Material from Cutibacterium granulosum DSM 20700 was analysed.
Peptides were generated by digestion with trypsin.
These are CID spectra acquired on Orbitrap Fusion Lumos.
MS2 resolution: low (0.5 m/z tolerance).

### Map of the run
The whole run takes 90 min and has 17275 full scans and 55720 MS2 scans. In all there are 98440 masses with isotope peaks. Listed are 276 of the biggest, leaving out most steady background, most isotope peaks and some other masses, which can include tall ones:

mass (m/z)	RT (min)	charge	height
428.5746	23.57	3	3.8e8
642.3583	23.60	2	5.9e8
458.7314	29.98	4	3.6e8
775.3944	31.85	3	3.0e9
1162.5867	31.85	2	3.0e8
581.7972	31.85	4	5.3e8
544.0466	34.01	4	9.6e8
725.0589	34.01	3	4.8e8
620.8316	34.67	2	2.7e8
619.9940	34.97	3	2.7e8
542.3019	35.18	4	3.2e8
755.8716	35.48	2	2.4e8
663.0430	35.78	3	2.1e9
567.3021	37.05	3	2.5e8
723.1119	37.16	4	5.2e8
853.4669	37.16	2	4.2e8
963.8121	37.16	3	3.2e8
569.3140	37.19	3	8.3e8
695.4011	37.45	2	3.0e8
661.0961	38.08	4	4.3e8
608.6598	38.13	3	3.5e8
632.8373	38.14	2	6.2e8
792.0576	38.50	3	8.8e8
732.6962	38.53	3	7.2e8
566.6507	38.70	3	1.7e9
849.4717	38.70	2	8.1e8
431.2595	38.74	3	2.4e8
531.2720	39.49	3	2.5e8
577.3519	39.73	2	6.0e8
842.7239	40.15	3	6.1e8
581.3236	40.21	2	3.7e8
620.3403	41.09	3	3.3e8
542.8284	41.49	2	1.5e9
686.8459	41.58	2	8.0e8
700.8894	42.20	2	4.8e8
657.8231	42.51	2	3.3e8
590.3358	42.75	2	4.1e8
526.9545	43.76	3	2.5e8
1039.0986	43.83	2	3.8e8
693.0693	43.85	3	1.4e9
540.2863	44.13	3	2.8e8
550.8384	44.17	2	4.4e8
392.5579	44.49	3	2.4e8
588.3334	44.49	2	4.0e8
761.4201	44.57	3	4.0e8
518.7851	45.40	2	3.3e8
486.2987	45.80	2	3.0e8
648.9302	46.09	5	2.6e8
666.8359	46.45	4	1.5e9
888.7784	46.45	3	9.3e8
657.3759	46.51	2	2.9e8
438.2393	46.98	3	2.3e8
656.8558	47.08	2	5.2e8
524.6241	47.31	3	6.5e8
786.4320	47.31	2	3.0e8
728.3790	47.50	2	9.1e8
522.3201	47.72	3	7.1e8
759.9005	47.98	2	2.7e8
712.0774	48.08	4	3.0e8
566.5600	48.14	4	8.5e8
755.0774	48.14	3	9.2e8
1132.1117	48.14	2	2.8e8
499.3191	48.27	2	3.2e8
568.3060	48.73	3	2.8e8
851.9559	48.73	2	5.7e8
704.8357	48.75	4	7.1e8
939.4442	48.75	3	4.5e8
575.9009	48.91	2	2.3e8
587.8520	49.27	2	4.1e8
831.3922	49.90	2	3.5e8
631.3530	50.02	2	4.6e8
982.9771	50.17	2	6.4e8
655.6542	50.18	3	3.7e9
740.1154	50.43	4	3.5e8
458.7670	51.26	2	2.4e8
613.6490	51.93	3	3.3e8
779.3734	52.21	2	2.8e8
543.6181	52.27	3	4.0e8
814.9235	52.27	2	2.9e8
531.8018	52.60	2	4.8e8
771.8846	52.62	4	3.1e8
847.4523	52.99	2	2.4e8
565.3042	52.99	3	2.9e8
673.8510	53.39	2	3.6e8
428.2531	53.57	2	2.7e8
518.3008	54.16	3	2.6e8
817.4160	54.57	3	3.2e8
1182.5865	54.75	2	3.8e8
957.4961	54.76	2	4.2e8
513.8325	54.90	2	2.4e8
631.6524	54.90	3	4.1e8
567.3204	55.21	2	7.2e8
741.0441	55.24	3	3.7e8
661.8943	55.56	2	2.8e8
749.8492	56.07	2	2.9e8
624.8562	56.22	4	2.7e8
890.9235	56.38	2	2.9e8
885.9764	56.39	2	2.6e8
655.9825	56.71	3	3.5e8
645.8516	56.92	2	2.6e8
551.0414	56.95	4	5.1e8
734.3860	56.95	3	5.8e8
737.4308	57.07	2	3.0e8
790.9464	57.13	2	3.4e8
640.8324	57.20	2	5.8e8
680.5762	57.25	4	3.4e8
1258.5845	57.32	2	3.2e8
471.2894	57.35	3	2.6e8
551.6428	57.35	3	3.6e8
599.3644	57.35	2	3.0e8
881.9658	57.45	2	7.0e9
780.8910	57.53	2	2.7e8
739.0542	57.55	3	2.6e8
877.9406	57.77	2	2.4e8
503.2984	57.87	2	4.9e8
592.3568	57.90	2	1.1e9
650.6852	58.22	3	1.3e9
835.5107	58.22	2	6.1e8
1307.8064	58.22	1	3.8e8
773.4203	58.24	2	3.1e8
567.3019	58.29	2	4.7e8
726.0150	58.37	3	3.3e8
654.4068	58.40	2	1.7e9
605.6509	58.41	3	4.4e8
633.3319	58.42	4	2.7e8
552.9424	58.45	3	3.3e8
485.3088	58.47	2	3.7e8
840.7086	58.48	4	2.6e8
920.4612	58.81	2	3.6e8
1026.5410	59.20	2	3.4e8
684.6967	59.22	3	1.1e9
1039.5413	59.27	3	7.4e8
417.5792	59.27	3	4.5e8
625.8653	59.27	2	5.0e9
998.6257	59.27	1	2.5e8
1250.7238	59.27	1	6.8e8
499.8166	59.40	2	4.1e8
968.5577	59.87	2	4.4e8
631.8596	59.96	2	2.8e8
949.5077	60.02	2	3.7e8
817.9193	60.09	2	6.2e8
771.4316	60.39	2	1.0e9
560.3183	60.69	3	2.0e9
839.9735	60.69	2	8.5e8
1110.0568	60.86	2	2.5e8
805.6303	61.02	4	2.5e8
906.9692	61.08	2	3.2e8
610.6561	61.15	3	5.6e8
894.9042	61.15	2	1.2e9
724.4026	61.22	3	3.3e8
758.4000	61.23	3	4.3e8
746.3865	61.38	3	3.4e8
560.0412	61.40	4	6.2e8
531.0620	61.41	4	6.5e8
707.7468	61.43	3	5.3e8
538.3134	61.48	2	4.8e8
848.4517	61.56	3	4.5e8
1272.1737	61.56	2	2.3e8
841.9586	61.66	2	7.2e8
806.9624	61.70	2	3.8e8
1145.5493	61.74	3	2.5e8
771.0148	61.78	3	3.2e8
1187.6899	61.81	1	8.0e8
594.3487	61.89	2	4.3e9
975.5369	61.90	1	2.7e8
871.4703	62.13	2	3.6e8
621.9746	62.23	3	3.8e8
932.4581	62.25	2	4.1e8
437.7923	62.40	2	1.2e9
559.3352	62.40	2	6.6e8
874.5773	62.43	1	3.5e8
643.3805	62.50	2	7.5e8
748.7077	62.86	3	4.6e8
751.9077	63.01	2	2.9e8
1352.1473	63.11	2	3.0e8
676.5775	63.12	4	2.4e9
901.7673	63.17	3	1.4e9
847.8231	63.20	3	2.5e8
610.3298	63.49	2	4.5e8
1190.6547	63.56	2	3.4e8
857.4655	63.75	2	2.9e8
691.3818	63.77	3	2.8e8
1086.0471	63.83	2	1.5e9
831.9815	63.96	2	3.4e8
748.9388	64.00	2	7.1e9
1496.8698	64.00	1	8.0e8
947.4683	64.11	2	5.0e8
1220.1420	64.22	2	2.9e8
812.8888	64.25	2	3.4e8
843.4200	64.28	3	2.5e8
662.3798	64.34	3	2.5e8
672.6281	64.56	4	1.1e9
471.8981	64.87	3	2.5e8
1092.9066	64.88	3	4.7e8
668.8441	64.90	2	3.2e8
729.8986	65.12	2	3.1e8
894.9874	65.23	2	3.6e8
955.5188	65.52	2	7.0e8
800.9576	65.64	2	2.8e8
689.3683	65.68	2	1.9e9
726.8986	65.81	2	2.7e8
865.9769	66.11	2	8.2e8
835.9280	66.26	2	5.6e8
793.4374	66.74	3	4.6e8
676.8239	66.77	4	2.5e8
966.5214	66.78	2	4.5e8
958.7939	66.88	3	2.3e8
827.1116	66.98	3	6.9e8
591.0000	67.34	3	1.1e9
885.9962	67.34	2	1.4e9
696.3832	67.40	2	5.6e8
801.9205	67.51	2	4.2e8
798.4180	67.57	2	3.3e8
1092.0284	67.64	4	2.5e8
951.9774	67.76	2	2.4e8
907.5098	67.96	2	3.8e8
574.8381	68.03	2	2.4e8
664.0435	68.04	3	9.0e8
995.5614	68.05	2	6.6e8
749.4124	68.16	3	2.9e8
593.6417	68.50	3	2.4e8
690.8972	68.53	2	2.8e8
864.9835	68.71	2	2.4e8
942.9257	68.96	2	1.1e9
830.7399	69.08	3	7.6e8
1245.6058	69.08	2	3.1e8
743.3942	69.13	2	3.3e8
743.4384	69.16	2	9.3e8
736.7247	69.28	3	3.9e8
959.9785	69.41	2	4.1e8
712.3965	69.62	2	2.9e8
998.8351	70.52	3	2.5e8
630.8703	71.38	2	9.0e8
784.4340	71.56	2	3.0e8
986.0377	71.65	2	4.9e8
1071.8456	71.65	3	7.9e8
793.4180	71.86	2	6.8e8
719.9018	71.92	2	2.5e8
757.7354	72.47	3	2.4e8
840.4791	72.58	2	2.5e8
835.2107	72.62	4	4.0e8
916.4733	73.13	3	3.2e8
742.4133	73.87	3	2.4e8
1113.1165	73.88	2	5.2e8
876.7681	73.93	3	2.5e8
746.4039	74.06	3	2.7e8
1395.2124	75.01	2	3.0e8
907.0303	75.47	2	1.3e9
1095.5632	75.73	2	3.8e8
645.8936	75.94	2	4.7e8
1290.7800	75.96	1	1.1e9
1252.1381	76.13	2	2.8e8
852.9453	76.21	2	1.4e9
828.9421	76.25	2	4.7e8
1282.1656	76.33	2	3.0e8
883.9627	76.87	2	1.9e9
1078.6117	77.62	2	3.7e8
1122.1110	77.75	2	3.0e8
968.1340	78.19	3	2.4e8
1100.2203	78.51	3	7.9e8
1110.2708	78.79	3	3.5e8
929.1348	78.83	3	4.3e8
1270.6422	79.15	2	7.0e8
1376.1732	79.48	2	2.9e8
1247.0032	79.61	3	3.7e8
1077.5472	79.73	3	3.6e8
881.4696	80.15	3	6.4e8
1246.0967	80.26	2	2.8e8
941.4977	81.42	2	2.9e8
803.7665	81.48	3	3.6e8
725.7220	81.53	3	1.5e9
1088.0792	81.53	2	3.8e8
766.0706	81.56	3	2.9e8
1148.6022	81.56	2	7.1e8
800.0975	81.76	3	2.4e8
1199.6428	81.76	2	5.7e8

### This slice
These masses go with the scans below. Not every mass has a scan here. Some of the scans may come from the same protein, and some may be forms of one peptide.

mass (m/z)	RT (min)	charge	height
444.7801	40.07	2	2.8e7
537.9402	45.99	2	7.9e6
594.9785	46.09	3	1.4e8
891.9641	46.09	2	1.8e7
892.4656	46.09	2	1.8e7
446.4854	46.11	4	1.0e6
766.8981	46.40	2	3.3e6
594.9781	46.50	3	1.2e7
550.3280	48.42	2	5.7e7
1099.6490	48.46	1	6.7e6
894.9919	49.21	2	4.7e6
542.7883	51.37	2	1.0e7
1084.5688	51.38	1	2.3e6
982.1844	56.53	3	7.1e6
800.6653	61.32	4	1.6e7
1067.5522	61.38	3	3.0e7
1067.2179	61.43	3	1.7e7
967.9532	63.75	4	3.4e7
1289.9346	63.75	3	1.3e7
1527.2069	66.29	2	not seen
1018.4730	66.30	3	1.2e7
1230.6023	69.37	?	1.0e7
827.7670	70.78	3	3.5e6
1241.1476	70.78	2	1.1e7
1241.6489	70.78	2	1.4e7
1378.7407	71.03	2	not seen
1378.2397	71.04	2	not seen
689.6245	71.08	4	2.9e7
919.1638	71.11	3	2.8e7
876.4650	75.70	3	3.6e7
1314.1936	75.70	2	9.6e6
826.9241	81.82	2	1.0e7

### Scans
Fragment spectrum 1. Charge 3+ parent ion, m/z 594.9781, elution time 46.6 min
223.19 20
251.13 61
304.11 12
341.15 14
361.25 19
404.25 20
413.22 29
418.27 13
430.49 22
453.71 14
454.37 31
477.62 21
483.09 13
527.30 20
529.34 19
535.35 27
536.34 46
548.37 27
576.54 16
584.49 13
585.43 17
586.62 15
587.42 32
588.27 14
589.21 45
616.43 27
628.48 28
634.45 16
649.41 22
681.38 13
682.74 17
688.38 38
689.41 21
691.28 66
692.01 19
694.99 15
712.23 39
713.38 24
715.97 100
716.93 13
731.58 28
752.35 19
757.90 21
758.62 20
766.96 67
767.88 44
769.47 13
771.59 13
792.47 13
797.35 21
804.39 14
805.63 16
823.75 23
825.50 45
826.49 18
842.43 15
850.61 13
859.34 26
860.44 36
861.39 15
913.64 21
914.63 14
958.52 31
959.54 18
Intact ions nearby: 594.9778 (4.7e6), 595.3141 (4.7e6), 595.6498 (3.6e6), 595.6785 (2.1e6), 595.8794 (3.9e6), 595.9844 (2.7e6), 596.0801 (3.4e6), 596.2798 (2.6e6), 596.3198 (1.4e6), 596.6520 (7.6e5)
Assigned peaks:
mz,ion
361.25,y_3 +ITK
587.42,y_5 +PE
688.38,y_6 +T
825.50,y_7 +H
536.34,y_9^2+ +FV
731.58,y_13^2+
766.96,y_14^2+ +A
823.75,y_15^2+ +L
251.13,b_2 +HL
859.34,b_8
430.49,b_8^2+
958.52,b_9 +V
548.37,b_10^2+ +H
304.11,b_3-H2O
223.19,a_2
712.23,b_7 or b_13^2+
589.21,prec-H2O^3+
588.27,y_5 13C
689.41,y_6 13C
826.49,y_7 13C
959.54,b_9 13C
Peptide call: HLAAGFDFVHTPEITK 0.99

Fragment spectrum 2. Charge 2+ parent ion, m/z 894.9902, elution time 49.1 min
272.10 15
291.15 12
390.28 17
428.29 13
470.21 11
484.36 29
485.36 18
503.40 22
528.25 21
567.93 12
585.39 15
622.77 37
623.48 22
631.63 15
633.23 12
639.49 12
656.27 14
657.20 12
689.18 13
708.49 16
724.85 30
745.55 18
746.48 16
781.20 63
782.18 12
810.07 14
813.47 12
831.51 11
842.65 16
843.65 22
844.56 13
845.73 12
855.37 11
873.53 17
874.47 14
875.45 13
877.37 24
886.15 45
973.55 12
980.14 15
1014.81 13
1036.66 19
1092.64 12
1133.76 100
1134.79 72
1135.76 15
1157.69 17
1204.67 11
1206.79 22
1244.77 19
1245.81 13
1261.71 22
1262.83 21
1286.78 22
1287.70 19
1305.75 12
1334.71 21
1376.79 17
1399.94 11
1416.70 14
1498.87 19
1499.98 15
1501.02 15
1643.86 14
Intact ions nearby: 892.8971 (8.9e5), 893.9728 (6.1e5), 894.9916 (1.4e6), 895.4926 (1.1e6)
Assigned peaks:
mz,ion
291.15,y_3 +GSK
390.28,y_4 +V
503.40,y_5 +L
745.55,y_7 +LE
873.53,y_8 +K
1036.66,y_9 +Y
1133.76,y_10 +P
1261.71,y_11 +Q
631.63,y_11^2+
1376.79,y_12 +D
689.18,y_12^2+
724.85,y_13^2+ +A
781.20,y_14^2+ +L
528.25,b_5
656.27,b_6 +Q
1157.69,b_10
1286.78,b_11 +E
1399.94,b_12 +L
1498.87,b_13 +V
1244.77,y_11-NH3
886.15,prec-H2O^2+
1134.79,y_10 13C
1245.81,y_11-NH3 13C
1262.83,y_11 13C
1287.70,b_11 13C
1499.98,b_13 13C
Peptide call: VELADQPYKLELVGSK 0.99

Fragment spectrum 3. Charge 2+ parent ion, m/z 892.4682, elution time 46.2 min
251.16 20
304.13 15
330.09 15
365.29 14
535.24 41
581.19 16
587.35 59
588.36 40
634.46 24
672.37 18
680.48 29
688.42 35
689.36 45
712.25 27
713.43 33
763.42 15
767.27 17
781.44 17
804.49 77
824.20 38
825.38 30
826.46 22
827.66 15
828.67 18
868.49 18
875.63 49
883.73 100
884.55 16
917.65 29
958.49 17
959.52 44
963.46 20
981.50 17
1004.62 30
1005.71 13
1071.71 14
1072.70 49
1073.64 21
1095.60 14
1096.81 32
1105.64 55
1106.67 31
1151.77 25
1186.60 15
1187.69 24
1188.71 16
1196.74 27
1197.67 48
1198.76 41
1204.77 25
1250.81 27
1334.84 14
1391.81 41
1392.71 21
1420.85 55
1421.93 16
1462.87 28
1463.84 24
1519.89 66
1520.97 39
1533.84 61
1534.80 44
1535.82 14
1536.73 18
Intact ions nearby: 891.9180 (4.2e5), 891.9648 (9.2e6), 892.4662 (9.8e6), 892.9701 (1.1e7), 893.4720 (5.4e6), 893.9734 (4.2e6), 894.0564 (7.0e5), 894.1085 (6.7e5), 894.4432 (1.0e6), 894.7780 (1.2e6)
Assigned peaks:
mz,ion
587.35,y_5
688.42,y_6 +T
1071.71,y_9 +FVH
1186.60,y_10 +D
767.27,y_14^2+
251.16,b_2 +HL
712.25,b_7
958.49,b_9 +FV
1095.60,b_10 +H
1196.74,b_11 +T
304.13,b_3-H2O
365.29,a_4
Peptide call: HLAAGFDFVHTPEITK at M+1 0.80

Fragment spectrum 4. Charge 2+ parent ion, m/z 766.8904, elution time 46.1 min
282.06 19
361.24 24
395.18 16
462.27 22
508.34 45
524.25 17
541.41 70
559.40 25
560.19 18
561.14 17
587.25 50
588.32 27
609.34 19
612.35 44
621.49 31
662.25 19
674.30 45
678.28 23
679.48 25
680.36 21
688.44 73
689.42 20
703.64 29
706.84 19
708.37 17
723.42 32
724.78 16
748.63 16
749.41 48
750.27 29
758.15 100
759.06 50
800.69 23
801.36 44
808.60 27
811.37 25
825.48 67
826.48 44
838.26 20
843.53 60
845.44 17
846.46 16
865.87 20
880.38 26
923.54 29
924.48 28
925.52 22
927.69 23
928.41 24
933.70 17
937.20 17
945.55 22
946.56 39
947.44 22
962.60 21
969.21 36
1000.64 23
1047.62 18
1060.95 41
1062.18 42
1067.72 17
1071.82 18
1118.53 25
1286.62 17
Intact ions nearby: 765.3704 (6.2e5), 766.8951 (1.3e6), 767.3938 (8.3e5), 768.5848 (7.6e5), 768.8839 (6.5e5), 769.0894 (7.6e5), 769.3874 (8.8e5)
Against scan 1, this peptide measures about 250.15 Da lighter. Recurring here: scan 1's y_3, y_5, y_6 and y_7. Moved by the same mass: scan 1's b_8 to 609.34 (b_6 here), b_9 to 708.37 (b_7 here).
Assigned peaks:
mz,ion
361.24,y_3 +ITK
587.25,y_5 +PE
688.44,y_6 +T
825.48,y_7 +H
1071.82,y_9 +FV
462.27,b_5
609.34,b_6 +F
708.37,b_7 +V
845.44,b_8 +H
946.56,b_9 +T
928.41,b_9-H2O
758.15,prec-H2O^2+
689.42,y_6 13C
826.48,y_7 13C
947.44,b_9 13C
Peptide call: AAGFDFVHTPEITK 0.80

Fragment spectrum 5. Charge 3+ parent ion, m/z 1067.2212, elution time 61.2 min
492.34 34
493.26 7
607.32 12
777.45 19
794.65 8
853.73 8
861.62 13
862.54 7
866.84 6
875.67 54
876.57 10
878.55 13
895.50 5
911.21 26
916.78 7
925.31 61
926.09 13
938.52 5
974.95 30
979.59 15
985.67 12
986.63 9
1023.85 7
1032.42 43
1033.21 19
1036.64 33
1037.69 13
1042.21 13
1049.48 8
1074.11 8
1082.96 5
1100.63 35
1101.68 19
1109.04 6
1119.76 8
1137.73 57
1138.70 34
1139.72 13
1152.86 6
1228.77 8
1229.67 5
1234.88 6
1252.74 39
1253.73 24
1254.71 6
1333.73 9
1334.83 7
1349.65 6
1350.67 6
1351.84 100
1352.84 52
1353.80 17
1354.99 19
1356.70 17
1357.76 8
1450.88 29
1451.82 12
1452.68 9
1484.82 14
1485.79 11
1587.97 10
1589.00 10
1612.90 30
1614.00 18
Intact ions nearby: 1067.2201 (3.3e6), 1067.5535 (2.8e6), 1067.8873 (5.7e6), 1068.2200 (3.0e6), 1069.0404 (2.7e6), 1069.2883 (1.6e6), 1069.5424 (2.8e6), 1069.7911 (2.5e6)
Assigned peaks:
mz,ion
492.34,y_4
607.32,y_5 +D
777.45,y_7 +GL
878.55,y_8 +T
979.59,y_9 +T
1036.64,y_10 +G
1137.73,y_11 +T
1252.74,y_12 +D
1351.84,y_13 +V
1450.88,y_14 +V
1587.97,y_15 +H
794.65,y_15^2+
1349.65,y_24^2+
985.67,b_9
1100.63,b_10 +D
1228.77,b_11 +Q
1356.70,b_12 +Q
1612.90,b_14 +QQ
875.67,b_15^2+ +H
925.31,b_16^2+ +V
974.95,b_17^2+ +V
1032.42,b_18^2+ +D
1082.96,b_19^2+ +T
1354.99,b_25^2+
1119.76,y_11-H2O
1333.73,y_13-H2O
1152.86,b_21-H2O^2+
1484.82,b_13 or b_27^2+
493.26,y_4 13C
1037.69,y_10 13C
1101.68,b_10 13C
1138.70,y_11 13C
1229.67,b_11 13C
1253.73,y_12 13C
1334.83,y_13-H2O 13C
1352.84,y_13 13C
1357.76,b_12 13C
1451.82,y_14 13C
1589.00,y_15 13C
1614.00,b_14 13C
Peptide call: SISITVIRDDQQQQHVVDTGTTGLDLFGR 0.99

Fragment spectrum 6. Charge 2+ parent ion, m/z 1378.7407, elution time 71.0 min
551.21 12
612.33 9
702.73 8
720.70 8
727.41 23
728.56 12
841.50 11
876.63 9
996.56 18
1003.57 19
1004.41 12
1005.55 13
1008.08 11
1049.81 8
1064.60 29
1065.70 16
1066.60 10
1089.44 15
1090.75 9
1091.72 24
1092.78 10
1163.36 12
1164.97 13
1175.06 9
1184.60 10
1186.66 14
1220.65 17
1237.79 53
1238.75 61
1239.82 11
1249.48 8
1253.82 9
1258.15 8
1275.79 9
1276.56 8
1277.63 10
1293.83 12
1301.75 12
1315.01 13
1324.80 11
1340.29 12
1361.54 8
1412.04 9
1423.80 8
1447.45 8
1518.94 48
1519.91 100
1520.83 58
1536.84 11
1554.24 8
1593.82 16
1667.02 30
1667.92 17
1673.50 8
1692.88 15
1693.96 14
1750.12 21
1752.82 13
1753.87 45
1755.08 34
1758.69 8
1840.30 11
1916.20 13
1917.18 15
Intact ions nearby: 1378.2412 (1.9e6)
Assigned peaks:
mz,ion
1064.60,y_10
1518.94,y_14
1752.82,y_16 +SF
612.33,b_6
727.41,b_7 +D
1003.57,b_9 +LY
1237.79,b_11 +SF
1220.65,b_11-NH3
1049.81,b_20-NH3^2+
728.56,b_7 13C
1004.41,b_9 13C
1065.70,y_10 13C
Peptide call: KLGAELDLYSFPEEVGPGLVLFHPK at M+1 0.90

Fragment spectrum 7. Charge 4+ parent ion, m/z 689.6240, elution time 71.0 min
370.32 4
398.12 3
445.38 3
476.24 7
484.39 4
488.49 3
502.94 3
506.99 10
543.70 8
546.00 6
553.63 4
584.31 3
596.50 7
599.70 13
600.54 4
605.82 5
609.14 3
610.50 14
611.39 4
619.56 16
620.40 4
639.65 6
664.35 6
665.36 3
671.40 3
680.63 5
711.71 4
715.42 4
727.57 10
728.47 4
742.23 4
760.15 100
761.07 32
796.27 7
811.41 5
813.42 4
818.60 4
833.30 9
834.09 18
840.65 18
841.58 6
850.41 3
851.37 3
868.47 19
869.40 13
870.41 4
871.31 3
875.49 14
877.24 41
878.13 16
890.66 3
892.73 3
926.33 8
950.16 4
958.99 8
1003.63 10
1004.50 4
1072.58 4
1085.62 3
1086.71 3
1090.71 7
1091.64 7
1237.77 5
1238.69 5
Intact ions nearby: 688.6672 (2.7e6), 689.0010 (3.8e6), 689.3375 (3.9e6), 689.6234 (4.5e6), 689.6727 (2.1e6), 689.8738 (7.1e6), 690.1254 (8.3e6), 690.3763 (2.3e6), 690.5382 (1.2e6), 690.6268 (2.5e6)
Assigned peaks:
mz,ion
711.71,y_13^2+
760.15,y_14^2+ +P
877.24,y_16^2+ +SF
958.99,y_17^2+ +Y
370.32,b_4
727.57,b_7 +ELD
840.65,b_8 +L
1003.63,b_9 +Y
1090.71,b_10 +S
1237.77,b_11 +F
619.56,b_11^2+
728.47,b_7 13C
841.58,b_8 13C
1004.50,b_9 13C
Peptide call: KLGAELDLYSFPEEVGPGLVLFHPK 0.90

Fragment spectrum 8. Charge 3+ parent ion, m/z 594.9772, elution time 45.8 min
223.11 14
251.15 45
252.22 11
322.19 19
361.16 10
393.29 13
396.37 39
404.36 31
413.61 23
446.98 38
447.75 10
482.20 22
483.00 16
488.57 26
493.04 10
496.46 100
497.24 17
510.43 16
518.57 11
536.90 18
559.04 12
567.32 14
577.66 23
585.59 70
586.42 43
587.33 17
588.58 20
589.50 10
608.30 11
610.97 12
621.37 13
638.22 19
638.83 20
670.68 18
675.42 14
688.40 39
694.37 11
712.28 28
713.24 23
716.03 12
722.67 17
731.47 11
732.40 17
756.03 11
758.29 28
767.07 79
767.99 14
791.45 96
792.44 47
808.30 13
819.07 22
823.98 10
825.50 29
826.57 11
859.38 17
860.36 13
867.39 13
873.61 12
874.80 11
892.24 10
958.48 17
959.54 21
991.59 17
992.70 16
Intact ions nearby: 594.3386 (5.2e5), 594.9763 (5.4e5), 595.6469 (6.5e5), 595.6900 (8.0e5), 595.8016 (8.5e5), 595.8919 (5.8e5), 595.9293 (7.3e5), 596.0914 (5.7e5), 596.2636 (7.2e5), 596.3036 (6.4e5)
The same precursor as scan 1. Recurring here: that scan's b_8, b_9, y_3, y_5, y_6, y_7, y_13^2+ and y_14^2+.
Assigned peaks:
mz,ion
361.16,y_3 +ITK
587.33,y_5 +PE
688.40,y_6 +T
825.50,y_7 +H
396.37,y_10^3+ +DFV
731.47,y_13^2+ +AGF
767.07,y_14^2+ +A
251.15,b_2 +HL
322.19,b_3 +A
393.29,b_4 +A
859.38,b_8
958.48,b_9 +V
819.07,b_15^2+
694.37,b_7-H2O
223.11,a_2
712.28,b_7 or b_13^2+
826.57,y_7 13C
Peptide call: HLAAGFDFVHTPEITK 0.99

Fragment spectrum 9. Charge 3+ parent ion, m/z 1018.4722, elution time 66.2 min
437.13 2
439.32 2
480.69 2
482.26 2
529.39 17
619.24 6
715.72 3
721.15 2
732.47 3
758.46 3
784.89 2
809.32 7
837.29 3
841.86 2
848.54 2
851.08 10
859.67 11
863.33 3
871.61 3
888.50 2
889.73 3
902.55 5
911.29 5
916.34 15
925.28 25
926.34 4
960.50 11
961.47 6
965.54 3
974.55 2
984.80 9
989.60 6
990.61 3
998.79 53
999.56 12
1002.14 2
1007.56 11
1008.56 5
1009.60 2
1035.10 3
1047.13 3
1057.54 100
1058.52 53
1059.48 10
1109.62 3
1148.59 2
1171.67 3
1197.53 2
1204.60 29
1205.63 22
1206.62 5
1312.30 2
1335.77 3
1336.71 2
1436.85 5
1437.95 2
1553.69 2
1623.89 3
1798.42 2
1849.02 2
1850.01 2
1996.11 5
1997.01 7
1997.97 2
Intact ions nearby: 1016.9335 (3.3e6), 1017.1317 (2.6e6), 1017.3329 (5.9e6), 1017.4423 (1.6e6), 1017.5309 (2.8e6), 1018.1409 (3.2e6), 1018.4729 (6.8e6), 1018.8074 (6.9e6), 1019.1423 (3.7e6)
Assigned peaks:
mz,ion
619.24,y_5
732.47,y_6 +L
863.33,y_7 +M
960.50,y_8 +P
1057.54,y_9 +P
529.39,y_9^2+
1204.60,y_10 +F
1335.77,y_11 +M
1148.59,y_19^2+
1007.56,b_10
859.67,b_16^2+
1849.02,b_17 +M
925.28,b_17^2+
998.79,b_18^2+ +F
1047.13,b_19^2+ +P
916.34,b_17-H2O^2+ or b_17-NH3^2+
961.47,y_8 13C
1008.56,b_10 13C
1058.52,y_9 13C
1205.63,y_10 13C
1336.71,y_11 13C
1850.01,b_17 13C
Peptide call: GGLFHTSGHLPYYADTMFPPMLADEER at M+1 0.90

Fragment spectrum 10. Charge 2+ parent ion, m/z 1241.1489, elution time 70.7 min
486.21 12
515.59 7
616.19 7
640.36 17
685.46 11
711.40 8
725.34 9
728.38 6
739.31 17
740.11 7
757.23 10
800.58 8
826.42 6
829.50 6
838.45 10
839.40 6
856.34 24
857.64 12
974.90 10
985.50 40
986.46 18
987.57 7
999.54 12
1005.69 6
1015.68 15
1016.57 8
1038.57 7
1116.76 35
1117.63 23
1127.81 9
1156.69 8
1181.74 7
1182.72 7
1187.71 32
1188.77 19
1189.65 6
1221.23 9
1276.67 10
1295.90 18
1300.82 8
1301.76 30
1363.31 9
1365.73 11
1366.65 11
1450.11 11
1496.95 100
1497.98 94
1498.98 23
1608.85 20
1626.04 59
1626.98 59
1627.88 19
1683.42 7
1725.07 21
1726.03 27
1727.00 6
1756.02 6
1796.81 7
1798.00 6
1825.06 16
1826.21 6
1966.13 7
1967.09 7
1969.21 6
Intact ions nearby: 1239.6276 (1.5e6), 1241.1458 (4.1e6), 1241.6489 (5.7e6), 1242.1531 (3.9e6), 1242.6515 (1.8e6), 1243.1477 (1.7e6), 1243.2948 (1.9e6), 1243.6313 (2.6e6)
Assigned peaks:
mz,ion
515.59,y_4
685.46,y_6 +GL
800.58,y_7 +D
1015.68,y_9 +SQ
1116.76,y_10 +T
1187.71,y_11 +A
1300.82,y_12 +L
1496.95,y_14 +PV
1626.04,y_15 +E
1725.07,y_16 +V
486.21,b_4
985.50,b_9
1181.74,b_11 +PV
1365.73,b_13 +LA
1796.81,b_17
1967.09,b_19 +GL
640.36,b_6-H2O
739.31,b_7-H2O
838.45,b_8-H2O
1276.67,b_12-H2O
740.11,b_7-H2O 13C
986.46,b_9 13C
1016.57,y_9 13C
1117.63,y_10 13C
1188.77,y_11 13C
1366.65,b_13 13C
1497.98,y_14 13C
1626.98,y_15 13C
1726.03,y_16 13C
1798.00,b_17 13C
Peptide call: EIQDGDVVEPVLATSQDGLNIIR 0.99

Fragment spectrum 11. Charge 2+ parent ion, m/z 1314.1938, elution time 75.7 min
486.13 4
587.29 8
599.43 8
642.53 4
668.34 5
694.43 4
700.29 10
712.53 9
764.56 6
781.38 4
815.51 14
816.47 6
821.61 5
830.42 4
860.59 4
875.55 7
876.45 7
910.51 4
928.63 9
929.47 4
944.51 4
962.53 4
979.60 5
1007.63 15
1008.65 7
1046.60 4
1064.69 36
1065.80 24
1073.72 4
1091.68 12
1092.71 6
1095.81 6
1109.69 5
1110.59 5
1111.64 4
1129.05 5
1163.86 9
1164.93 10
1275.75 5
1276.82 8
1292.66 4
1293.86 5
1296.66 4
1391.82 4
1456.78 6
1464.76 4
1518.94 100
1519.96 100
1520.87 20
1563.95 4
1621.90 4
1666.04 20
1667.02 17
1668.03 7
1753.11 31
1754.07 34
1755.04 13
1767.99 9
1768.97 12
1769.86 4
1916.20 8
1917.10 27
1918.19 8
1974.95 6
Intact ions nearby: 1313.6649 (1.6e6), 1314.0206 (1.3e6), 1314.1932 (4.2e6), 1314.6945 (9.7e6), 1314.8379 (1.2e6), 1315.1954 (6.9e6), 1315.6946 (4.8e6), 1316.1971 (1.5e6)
Against scan 7, this peptide measures about 128.09 Da lighter. Moved by the same mass: that scan's b_7 to 599.43 (b_6 here), b_8 to 712.53 (b_7 here), b_9 to 875.55 (b_8 here), b_10 to 962.53 (b_9 here), b_11 to 1109.69 (b_10 here).
Assigned peaks:
mz,ion
1007.63,y_9
1064.69,y_10 +G
1163.86,y_11 +V
1518.94,y_14 +PEE
1666.04,y_15 +F
1753.11,y_16 +S
1916.20,y_17 +Y
599.43,b_6
712.53,b_7 +L
875.55,b_8 +Y
962.53,b_9 +S
1109.69,b_10 +F
1464.76,b_13 +PEE
1563.95,b_14 +V
1275.75,y_12-NH3
694.43,b_7-H2O
944.51,b_9-H2O
1091.68,b_10-H2O
1008.65,y_9 13C
1065.80,y_10 13C
1092.71,b_10-H2O 13C
1519.96,y_14 13C
1667.02,y_15 13C
1754.07,y_16 13C
Peptide call: LGAELDLYSFPEEVGPGLVLFHPK 0.90

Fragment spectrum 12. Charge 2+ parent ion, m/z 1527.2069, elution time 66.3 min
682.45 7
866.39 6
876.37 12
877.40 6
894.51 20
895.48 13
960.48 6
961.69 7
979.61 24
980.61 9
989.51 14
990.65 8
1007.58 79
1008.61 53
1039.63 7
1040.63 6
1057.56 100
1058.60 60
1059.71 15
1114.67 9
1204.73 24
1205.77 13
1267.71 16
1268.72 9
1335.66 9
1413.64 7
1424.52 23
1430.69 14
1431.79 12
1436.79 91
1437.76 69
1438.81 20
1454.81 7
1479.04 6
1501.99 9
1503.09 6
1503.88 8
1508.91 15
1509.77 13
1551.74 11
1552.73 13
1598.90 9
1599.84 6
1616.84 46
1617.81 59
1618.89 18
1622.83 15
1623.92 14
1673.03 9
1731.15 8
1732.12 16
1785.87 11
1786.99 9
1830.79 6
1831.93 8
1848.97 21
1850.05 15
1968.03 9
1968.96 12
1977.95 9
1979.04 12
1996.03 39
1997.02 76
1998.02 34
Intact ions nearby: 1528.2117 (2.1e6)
Assigned peaks:
mz,ion
960.48,y_8
1057.56,y_9 +P
1204.73,y_10 +F
1335.66,y_11 +M
1436.79,y_12 +T
1551.74,y_13 +D
1622.83,y_14 +A
1785.87,y_15 +Y
894.51,b_9
1007.58,b_10 +L
1267.71,b_12 +PY
1430.69,b_13 +Y
1616.84,b_15 +AD
1848.97,b_17 +TM
1996.03,b_18 +F
1039.63,y_9-H2O
682.45,b_7-H2O
876.37,b_9-H2O
989.51,b_10-H2O
1598.90,b_15-H2O
1830.79,b_17-H2O
1977.95,b_18-H2O
866.39,a_9
979.61,a_10
1968.03,a_18
877.40,b_9-H2O 13C
895.48,b_9 13C
990.65,b_10-H2O 13C
1008.61,b_10 13C
1058.60,y_9 13C
1205.77,y_10 13C
1268.72,b_12 13C
1431.79,b_13 13C
1437.76,y_12 13C
1552.73,y_13 13C
1623.92,y_14 13C
1786.99,y_15 13C
1850.05,b_17 13C
1979.04,b_18-H2O 13C
Peptide call: GGLFHTSGHLPYYADTMFPPMLADEER at M+1 0.90

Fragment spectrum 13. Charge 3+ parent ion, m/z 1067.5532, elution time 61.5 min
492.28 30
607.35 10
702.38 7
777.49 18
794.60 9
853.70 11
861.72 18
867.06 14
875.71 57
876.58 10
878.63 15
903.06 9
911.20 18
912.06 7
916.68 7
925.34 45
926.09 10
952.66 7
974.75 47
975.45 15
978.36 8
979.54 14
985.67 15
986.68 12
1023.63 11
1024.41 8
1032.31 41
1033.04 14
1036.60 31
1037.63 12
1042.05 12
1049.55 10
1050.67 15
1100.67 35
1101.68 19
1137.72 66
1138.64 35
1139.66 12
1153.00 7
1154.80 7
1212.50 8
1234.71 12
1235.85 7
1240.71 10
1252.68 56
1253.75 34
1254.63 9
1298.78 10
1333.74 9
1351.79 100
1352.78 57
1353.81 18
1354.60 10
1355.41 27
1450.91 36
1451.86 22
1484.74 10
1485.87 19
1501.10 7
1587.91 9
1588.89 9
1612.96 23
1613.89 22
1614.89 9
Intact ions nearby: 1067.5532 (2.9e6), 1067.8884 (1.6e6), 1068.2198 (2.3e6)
Assigned peaks:
mz,ion
492.28,y_4
607.35,y_5 +D
777.49,y_7 +GL
878.63,y_8 +T
979.54,y_9 +T
1036.60,y_10 +G
1137.72,y_11 +T
1252.68,y_12 +D
1351.79,y_13 +V
1450.91,y_14 +V
1587.91,y_15 +H
794.60,y_15^2+
1050.67,y_19^2+
985.67,b_9
1100.67,b_10 +D
1612.96,b_14
875.71,b_15^2+ +H
925.34,b_16^2+ +V
974.75,b_17^2+ +V
1032.31,b_18^2+ +D
1212.50,b_22^2+
1240.71,b_23^2+ +G
702.38,y_6-H2O
1333.74,y_13-H2O
1234.71,y_12-H2O or y_22-H2O^2+
1484.74,b_27^2+ or b_13
1037.63,y_10 13C
1101.68,b_10 13C
1138.64,y_11 13C
1253.75,y_12 13C
1352.78,y_13 13C
1451.86,y_14 13C
1588.89,y_15 13C
1613.89,b_14 13C
Peptide call: SISITVIRDDQQQQHVVDTGTTGLDLFGR at M+1 0.85

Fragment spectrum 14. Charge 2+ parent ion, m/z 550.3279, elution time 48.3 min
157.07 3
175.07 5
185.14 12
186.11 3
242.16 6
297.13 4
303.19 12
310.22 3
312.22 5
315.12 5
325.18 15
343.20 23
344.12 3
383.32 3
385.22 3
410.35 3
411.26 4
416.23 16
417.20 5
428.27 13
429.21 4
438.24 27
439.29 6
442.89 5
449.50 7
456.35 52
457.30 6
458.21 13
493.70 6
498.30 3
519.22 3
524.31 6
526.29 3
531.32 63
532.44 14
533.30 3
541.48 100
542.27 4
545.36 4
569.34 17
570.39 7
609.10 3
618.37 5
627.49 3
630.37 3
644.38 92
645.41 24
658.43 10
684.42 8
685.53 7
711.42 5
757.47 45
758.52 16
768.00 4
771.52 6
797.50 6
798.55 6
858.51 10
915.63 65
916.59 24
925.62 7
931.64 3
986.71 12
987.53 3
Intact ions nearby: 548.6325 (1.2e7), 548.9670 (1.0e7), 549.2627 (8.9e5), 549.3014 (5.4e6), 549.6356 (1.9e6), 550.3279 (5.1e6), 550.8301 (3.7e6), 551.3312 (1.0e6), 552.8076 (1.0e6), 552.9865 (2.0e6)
Assigned peaks:
mz,ion
175.07,y_1 +R
303.19,y_2 +Q
416.23,y_3 +L
531.32,y_4 +D
644.38,y_5 +L
757.47,y_6 +L
858.51,y_7 +T
915.63,y_8 +G
458.21,y_8^2+
986.71,y_9 +A
185.14,b_2 +IA
242.16,b_3 +G
343.20,b_4 +T
456.35,b_5 +L
569.34,b_6 +L
684.42,b_7 +D
797.50,b_8 +L
925.62,b_9 +Q
325.18,b_4-H2O
438.24,b_5-H2O
315.12,a_4
428.27,a_5
541.48,prec-H2O^2+
417.20,y_3 13C
439.29,b_5-H2O 13C
457.30,b_5 13C
532.44,y_4 13C
570.39,b_6 13C
645.41,y_5 13C
758.52,y_6 13C
916.59,y_8 13C
987.53,y_9 13C
Peptide call: IAGTLLDLQR 0.99

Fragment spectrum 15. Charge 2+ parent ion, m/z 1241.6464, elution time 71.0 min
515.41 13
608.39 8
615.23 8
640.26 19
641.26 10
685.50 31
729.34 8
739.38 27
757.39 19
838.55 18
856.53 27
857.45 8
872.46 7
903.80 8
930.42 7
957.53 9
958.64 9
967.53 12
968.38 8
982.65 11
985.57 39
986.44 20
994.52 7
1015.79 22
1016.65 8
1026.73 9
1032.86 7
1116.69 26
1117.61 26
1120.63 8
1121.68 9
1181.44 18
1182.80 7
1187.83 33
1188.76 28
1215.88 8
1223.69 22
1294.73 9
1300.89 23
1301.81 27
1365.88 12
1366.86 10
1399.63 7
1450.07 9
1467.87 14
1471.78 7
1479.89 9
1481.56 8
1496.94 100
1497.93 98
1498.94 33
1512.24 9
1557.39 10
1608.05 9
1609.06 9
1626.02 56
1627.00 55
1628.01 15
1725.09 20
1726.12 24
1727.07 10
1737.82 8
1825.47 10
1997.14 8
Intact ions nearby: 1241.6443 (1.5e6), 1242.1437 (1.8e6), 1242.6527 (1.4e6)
Assigned peaks:
mz,ion
515.41,y_4
685.50,y_6 +GL
1015.79,y_9 +SQD
1116.69,y_10 +T
1187.83,y_11 +A
1300.89,y_12 +L
1496.94,y_14 +PV
1626.02,y_15 +E
1725.09,y_16 +V
757.39,b_7
856.53,b_8 +V
985.57,b_9 +E
1294.73,b_12 +PVL
1365.88,b_13 +A
1479.89,y_14-NH3
1608.05,y_15-H2O
903.80,y_17-H2O^2+
640.26,b_6-H2O
739.38,b_7-H2O
838.55,b_8-H2O
967.53,b_9-H2O
729.34,a_7
957.53,a_9
641.26,b_6-H2O 13C
857.45,b_8 13C
968.38,b_9-H2O 13C
986.44,b_9 13C
1016.65,y_9 13C
1188.76,y_11 13C
1366.86,b_13 13C
1497.93,y_14 13C
1609.06,y_15-H2O 13C
1627.00,y_15 13C
1726.12,y_16 13C
Peptide call: EIQDGDVVEPVLATSQDGLNIIR at M+1 0.85

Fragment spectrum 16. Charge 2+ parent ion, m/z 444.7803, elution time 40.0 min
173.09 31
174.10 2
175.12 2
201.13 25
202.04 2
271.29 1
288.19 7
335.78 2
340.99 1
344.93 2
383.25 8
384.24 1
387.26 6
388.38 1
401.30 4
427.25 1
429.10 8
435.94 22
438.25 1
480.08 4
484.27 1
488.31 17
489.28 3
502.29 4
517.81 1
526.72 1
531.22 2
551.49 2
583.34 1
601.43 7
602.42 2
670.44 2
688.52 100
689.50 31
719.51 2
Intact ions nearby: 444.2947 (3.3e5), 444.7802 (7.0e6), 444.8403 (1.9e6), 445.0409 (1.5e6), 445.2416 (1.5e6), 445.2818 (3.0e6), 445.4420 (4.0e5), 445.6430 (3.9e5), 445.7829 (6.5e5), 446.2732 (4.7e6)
Assigned peaks:
mz,ion
387.26,y_3 +VIR
488.31,y_4 +T
688.52,y_6 +SI
344.93,y_6^2+
201.13,b_2 +SI
502.29,b_5 +SIT
383.25,b_4-H2O
173.09,a_2
435.94,prec-H2O^2+
384.24,b_4-H2O 13C
388.38,y_3 13C
489.28,y_4 13C
689.50,y_6 13C
Peptide call: SISITVIR 0.99

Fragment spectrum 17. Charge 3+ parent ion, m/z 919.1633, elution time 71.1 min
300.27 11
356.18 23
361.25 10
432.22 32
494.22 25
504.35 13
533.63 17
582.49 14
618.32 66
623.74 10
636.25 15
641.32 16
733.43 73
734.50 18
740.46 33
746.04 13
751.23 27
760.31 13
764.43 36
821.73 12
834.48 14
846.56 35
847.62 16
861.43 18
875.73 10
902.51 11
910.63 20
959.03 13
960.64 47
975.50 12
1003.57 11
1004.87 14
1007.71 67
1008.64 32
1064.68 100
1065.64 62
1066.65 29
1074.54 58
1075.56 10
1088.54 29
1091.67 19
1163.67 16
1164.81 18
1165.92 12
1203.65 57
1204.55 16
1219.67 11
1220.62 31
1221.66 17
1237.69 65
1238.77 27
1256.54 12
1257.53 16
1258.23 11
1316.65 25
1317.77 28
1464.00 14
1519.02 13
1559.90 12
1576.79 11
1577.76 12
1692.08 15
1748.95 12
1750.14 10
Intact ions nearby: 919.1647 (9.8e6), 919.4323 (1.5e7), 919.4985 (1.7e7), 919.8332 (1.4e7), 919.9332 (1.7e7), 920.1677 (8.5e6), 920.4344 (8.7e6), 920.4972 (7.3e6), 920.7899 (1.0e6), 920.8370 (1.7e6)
Same neutral mass as scan 7, in a different charge state and at about the same time. Shared peaks include that scan's b_9, b_11 and y_14^2+.
Assigned peaks:
mz,ion
641.32,y_5
740.46,y_6 +V
910.63,y_8 +GL
1007.71,y_9 +P
504.35,y_9^2+
1064.68,y_10 +G
1163.67,y_11 +V
582.49,y_11^2+
1519.02,y_14 +PEE
760.31,y_14^2+
1257.53,y_23^2+
1003.57,b_9
1237.69,b_11 +SF
846.56,b_15^2+
1748.95,b_16 +G
1256.54,b_23^2+
1219.67,b_11-H2O
1220.62,b_11-NH3
1065.64,y_10 13C
1221.66,b_11-NH3 13C
1238.77,b_11 13C
1750.14,b_16 13C
Peptide call: KLGAELDLYSFPEEVGPGLVLFHPK 0.90

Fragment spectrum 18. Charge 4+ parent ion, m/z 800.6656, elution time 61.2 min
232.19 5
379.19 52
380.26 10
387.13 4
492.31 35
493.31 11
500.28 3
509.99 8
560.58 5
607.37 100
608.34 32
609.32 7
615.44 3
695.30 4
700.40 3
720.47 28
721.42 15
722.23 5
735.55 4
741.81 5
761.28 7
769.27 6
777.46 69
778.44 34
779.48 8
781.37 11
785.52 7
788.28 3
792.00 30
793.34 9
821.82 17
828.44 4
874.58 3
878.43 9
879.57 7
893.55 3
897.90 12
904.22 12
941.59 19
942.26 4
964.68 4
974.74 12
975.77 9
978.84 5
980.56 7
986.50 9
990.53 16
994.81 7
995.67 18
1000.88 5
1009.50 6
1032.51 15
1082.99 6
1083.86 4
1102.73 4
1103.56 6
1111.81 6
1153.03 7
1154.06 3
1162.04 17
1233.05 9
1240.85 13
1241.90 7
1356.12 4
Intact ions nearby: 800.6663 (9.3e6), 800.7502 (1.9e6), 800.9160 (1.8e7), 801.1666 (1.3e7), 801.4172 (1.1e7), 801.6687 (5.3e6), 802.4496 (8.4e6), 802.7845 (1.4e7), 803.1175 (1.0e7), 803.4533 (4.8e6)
The same neutral mass as scan 5, in a different charge state and at about the same time. Recurring here: scan 5's b_17^2+, y_4, y_5, y_7 and y_8.
Assigned peaks:
mz,ion
232.19,y_2 +GR
379.19,y_3 +F
492.31,y_4 +L
607.37,y_5 +D
720.47,y_6 +L
777.46,y_7 +G
878.43,y_8 +T
986.50,y_18^2+
974.74,b_17^2+
1162.04,b_21^2+
1240.85,b_23^2+ +TG
990.53,b_27^3+
785.52,y_15-H2O^2+
1032.51,b_18^2+ or y_28-H2O^3+
380.26,y_3 13C
608.34,y_5 13C
721.42,y_6 13C
778.44,y_7 13C
Peptide call: SISITVIRDDQQQQHVVDTGTTGLDLFGR 0.99

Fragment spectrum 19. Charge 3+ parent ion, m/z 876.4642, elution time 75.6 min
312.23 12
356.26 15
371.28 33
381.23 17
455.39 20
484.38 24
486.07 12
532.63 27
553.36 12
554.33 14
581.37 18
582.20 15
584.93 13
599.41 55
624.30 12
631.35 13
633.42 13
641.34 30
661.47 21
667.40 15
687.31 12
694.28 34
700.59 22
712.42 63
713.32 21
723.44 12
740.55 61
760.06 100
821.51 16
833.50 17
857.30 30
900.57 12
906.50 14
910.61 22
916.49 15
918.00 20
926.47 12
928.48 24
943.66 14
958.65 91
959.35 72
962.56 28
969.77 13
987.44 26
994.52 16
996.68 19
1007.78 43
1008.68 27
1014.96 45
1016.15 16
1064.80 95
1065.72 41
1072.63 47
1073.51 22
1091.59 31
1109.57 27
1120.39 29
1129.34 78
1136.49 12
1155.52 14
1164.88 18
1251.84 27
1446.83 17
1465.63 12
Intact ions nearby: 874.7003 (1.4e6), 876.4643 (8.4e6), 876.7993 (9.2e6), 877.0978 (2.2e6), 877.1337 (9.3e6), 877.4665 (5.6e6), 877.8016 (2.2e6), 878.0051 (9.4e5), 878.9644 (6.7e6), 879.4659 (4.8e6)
The same neutral mass as scan 11, in a different charge state and at about the same time. Shared peaks include scan 11's b_6, b_7, b_9, b_10, y_9 and y_10.
Assigned peaks:
mz,ion
381.23,y_3 +HPK
641.34,y_5 +LF
740.55,y_6 +V
910.61,y_8 +GL
1007.78,y_9 +P
1064.80,y_10 +G
760.06,y_14^2+
833.50,y_15^2+ +F
958.65,y_17^2+ +YS
1014.96,y_18^2+ +L
1072.63,y_19^2+ +D
1129.34,y_20^2+ +L
371.28,b_4
484.38,b_5 +L
599.41,b_6 +D
712.42,b_7 +L
962.56,b_9 +YS
1109.57,b_10 +F
581.37,b_6-H2O
1091.59,b_10-H2O
713.32,b_7 13C
1008.68,y_9 13C
1065.72,y_10 13C
Peptide call: LGAELDLYSFPEEVGPGLVLFHPK 0.99

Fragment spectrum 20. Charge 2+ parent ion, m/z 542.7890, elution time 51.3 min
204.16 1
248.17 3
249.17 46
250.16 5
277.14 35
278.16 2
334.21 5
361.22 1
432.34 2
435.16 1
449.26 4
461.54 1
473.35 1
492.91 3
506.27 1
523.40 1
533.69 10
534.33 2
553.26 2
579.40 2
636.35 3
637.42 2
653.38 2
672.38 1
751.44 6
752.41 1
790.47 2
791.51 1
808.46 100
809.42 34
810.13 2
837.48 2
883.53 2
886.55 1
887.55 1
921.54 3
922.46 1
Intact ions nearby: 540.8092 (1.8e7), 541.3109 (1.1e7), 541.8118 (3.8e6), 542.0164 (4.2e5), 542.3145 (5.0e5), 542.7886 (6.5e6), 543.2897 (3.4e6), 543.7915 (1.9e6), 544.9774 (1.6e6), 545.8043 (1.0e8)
Assigned peaks:
mz,ion
248.17,y_2 +TK
432.34,y_4 +AL
751.44,y_7 +N[Deamidated]GF
808.46,y_8 +G
277.14,b_2 +YL
334.21,b_3 +G
449.26,b_4 +N[Deamidated]
506.27,b_5 +G
653.38,b_6 +F
837.48,b_8 +AL
790.47,y_8-H2O
249.17,a_2
533.69,prec-H2O^2+
752.41,y_7 13C
809.42,y_8 13C
Peptide call: YLGN[Deamidated]GFALTK 0.98

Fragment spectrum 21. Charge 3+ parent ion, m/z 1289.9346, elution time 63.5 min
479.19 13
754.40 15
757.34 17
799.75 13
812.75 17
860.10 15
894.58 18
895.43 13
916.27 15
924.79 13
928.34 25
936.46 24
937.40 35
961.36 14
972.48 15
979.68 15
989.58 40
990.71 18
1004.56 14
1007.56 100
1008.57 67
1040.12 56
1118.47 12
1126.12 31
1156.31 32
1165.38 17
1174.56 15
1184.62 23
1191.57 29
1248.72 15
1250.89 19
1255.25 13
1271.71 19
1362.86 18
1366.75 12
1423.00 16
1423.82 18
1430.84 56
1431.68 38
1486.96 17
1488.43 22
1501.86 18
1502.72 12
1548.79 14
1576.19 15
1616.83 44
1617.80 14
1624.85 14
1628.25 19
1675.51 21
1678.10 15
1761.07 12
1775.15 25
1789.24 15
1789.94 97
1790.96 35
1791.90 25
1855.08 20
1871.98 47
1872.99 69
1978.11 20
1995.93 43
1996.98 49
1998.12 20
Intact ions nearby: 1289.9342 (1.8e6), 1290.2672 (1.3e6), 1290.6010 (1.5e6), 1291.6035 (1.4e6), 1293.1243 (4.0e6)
Assigned peaks:
mz,ion
989.58,y_9
1118.47,y_10 +E
1871.98,y_17
936.46,y_17^2+
1126.12,y_20^2+ +TMF
757.34,b_8
894.58,b_9 +H
1007.56,b_10 +L
1501.86,b_14
1616.83,b_15 +D
1995.93,b_18 +TMF
1675.51,b_30^2+
1761.07,b_32^2+ +GN
972.48,y_9-NH3
1174.56,y_21-H2O^2+ or b_32^3+
1430.84,y_25^2+ or b_13
895.43,b_9 13C
990.71,y_9 13C
1008.57,b_10 13C
1502.72,b_14 13C
1617.80,b_15 13C
1996.98,b_18 13C
Peptide call: GGLFHTSGHLPYYADTMFPPMLADEERDAEGNVTK at M+1 0.90

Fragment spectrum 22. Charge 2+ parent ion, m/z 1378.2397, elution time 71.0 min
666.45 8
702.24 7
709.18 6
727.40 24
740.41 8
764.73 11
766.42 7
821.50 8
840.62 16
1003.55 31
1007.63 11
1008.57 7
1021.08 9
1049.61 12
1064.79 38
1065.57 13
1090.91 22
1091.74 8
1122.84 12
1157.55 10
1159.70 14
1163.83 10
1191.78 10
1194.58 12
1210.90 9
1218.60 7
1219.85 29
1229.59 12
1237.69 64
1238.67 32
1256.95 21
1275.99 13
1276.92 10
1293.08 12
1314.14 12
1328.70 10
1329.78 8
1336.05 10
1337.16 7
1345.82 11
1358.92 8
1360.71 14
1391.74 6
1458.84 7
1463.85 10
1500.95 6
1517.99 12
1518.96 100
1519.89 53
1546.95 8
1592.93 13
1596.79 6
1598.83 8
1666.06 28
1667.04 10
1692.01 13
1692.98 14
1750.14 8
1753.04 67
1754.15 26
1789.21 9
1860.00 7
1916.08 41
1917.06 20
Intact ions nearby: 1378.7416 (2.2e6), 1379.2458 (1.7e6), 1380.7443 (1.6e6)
Same neutral mass as scan 7, in a different charge state and at about the same time. Shared peaks include scan 7's b_7, b_8, b_9 and b_11.
Assigned peaks:
mz,ion
740.41,y_6
1007.63,y_9 +PGL
1064.79,y_10 +G
1163.83,y_11 +V
1518.96,y_14 +PEE
1666.06,y_15 +F
1753.04,y_16 +S
1916.08,y_17 +Y
727.40,b_7
840.62,b_8 +L
1003.55,b_9 +Y
1237.69,b_11 +SF
1463.85,b_13 +PE
1592.93,b_14 +E
1692.01,b_15 +V
1256.95,b_23^2+
1500.95,y_14-H2O
1219.85,b_11-H2O
1008.57,y_9 13C
1238.67,b_11 13C
1519.89,y_14 13C
1667.04,y_15 13C
1692.98,b_15 13C
1754.15,y_16 13C
1917.06,y_17 13C
Peptide call: KLGAELDLYSFPEEVGPGLVLFHPK 0.99

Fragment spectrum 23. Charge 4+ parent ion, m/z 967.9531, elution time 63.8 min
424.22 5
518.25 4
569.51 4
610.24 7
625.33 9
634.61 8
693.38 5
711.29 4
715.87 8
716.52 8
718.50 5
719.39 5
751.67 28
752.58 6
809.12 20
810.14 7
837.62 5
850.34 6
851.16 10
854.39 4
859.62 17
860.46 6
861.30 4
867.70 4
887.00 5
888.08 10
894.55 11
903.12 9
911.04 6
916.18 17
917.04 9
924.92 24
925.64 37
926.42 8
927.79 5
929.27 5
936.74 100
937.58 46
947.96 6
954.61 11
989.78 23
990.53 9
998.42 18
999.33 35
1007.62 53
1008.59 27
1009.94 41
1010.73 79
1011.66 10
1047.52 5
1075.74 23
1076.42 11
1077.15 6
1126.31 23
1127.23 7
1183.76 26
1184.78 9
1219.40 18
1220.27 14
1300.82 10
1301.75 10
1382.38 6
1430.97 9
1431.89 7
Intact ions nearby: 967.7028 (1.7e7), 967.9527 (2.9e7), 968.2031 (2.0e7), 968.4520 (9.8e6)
Assigned peaks:
mz,ion
518.25,y_5
718.50,y_7 +AE
888.08,y_16^2+
936.74,y_17^2+ +P
1009.94,y_18^2+ +F
1075.74,y_19^2+ +M
1126.31,y_20^2+ +T
1183.76,y_21^2+ +D
1219.40,y_22^2+ +A
1300.82,y_23^2+ +Y
867.70,y_23^3+
1382.38,y_24^2+ +Y
894.55,b_9
1007.62,b_10 +L
634.61,b_12^2+ +PY
715.87,b_13^2+ +Y
751.67,b_14^2+ +A
809.12,b_15^2+ +D
859.62,b_16^2+ +T
924.92,b_17^2+ +M
998.42,b_18^2+ +F
916.18,b_17-H2O^2+ or y_24-H2O^3+
989.78,y_9 or b_18-H2O^2+
1008.59,b_10 13C
Peptide call: GGLFHTSGHLPYYADTMFPPMLADEERDAEGNVTK at M+2 0.85

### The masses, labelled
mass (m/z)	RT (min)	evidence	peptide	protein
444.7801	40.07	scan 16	SISITVIR	thrS
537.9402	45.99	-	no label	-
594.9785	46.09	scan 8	HLAAGFDFVHTPEITK	thrS
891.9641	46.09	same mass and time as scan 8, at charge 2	HLAAGFDFVHTPEITK	thrS
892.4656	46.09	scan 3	HLAAGFDFVHTPEITK at M+1 (uncertain)	thrS, if the peptide is right
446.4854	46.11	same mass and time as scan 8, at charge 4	HLAAGFDFVHTPEITK	thrS
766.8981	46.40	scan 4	AAGFDFVHTPEITK (uncertain)	thrS, if the peptide is right
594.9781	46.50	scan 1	HLAAGFDFVHTPEITK	thrS
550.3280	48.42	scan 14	IAGTLLDLQR	thrS
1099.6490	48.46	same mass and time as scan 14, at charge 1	IAGTLLDLQR	thrS
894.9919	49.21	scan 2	VELADQPYKLELVGSK	thrS
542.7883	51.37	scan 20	YLGN[Deamidated]GFALTK	thrS
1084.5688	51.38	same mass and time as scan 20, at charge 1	YLGN[Deamidated]GFALTK	thrS
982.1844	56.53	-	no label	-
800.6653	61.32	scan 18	SISITVIRDDQQQQHVVDTGTTGLDLFGR	thrS
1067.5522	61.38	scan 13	SISITVIRDDQQQQHVVDTGTTGLDLFGR at M+1	thrS
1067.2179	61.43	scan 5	SISITVIRDDQQQQHVVDTGTTGLDLFGR	thrS
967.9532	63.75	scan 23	GGLFHTSGHLPYYADTMFPPMLADEERDAEGNVTK at M+2	thrS
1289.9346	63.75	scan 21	GGLFHTSGHLPYYADTMFPPMLADEERDAEGNVTK at M+1	thrS
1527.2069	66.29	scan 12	GGLFHTSGHLPYYADTMFPPMLADEER at M+1	thrS
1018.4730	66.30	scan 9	GGLFHTSGHLPYYADTMFPPMLADEER at M+1	thrS
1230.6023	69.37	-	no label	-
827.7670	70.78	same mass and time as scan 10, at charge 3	EIQDGDVVEPVLATSQDGLNIIR	thrS
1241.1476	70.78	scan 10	EIQDGDVVEPVLATSQDGLNIIR	thrS
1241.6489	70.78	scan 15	EIQDGDVVEPVLATSQDGLNIIR at M+1	thrS
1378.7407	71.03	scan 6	KLGAELDLYSFPEEVGPGLVLFHPK at M+1	thrS
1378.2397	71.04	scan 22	KLGAELDLYSFPEEVGPGLVLFHPK	thrS
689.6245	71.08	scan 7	KLGAELDLYSFPEEVGPGLVLFHPK	thrS
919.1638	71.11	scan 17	KLGAELDLYSFPEEVGPGLVLFHPK	thrS
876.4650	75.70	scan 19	LGAELDLYSFPEEVGPGLVLFHPK	thrS
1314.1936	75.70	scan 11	LGAELDLYSFPEEVGPGLVLFHPK	thrS
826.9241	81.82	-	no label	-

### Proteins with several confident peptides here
- Scans 1, 2, 5, 6, 7, 8, 9, 10, 11, 12, 13, 14, 15, 16, 17, 18, 19, 20, 21, 22 and 23: 11 peptides of Threonine--tRNA ligase (thrS, A0A9X5LV16). These scans cover residues 2-30, 39-71, 145-160, 205-214, 260-284 and 300-350 of its 683 residues. Scans 3 and 4 may belong here too.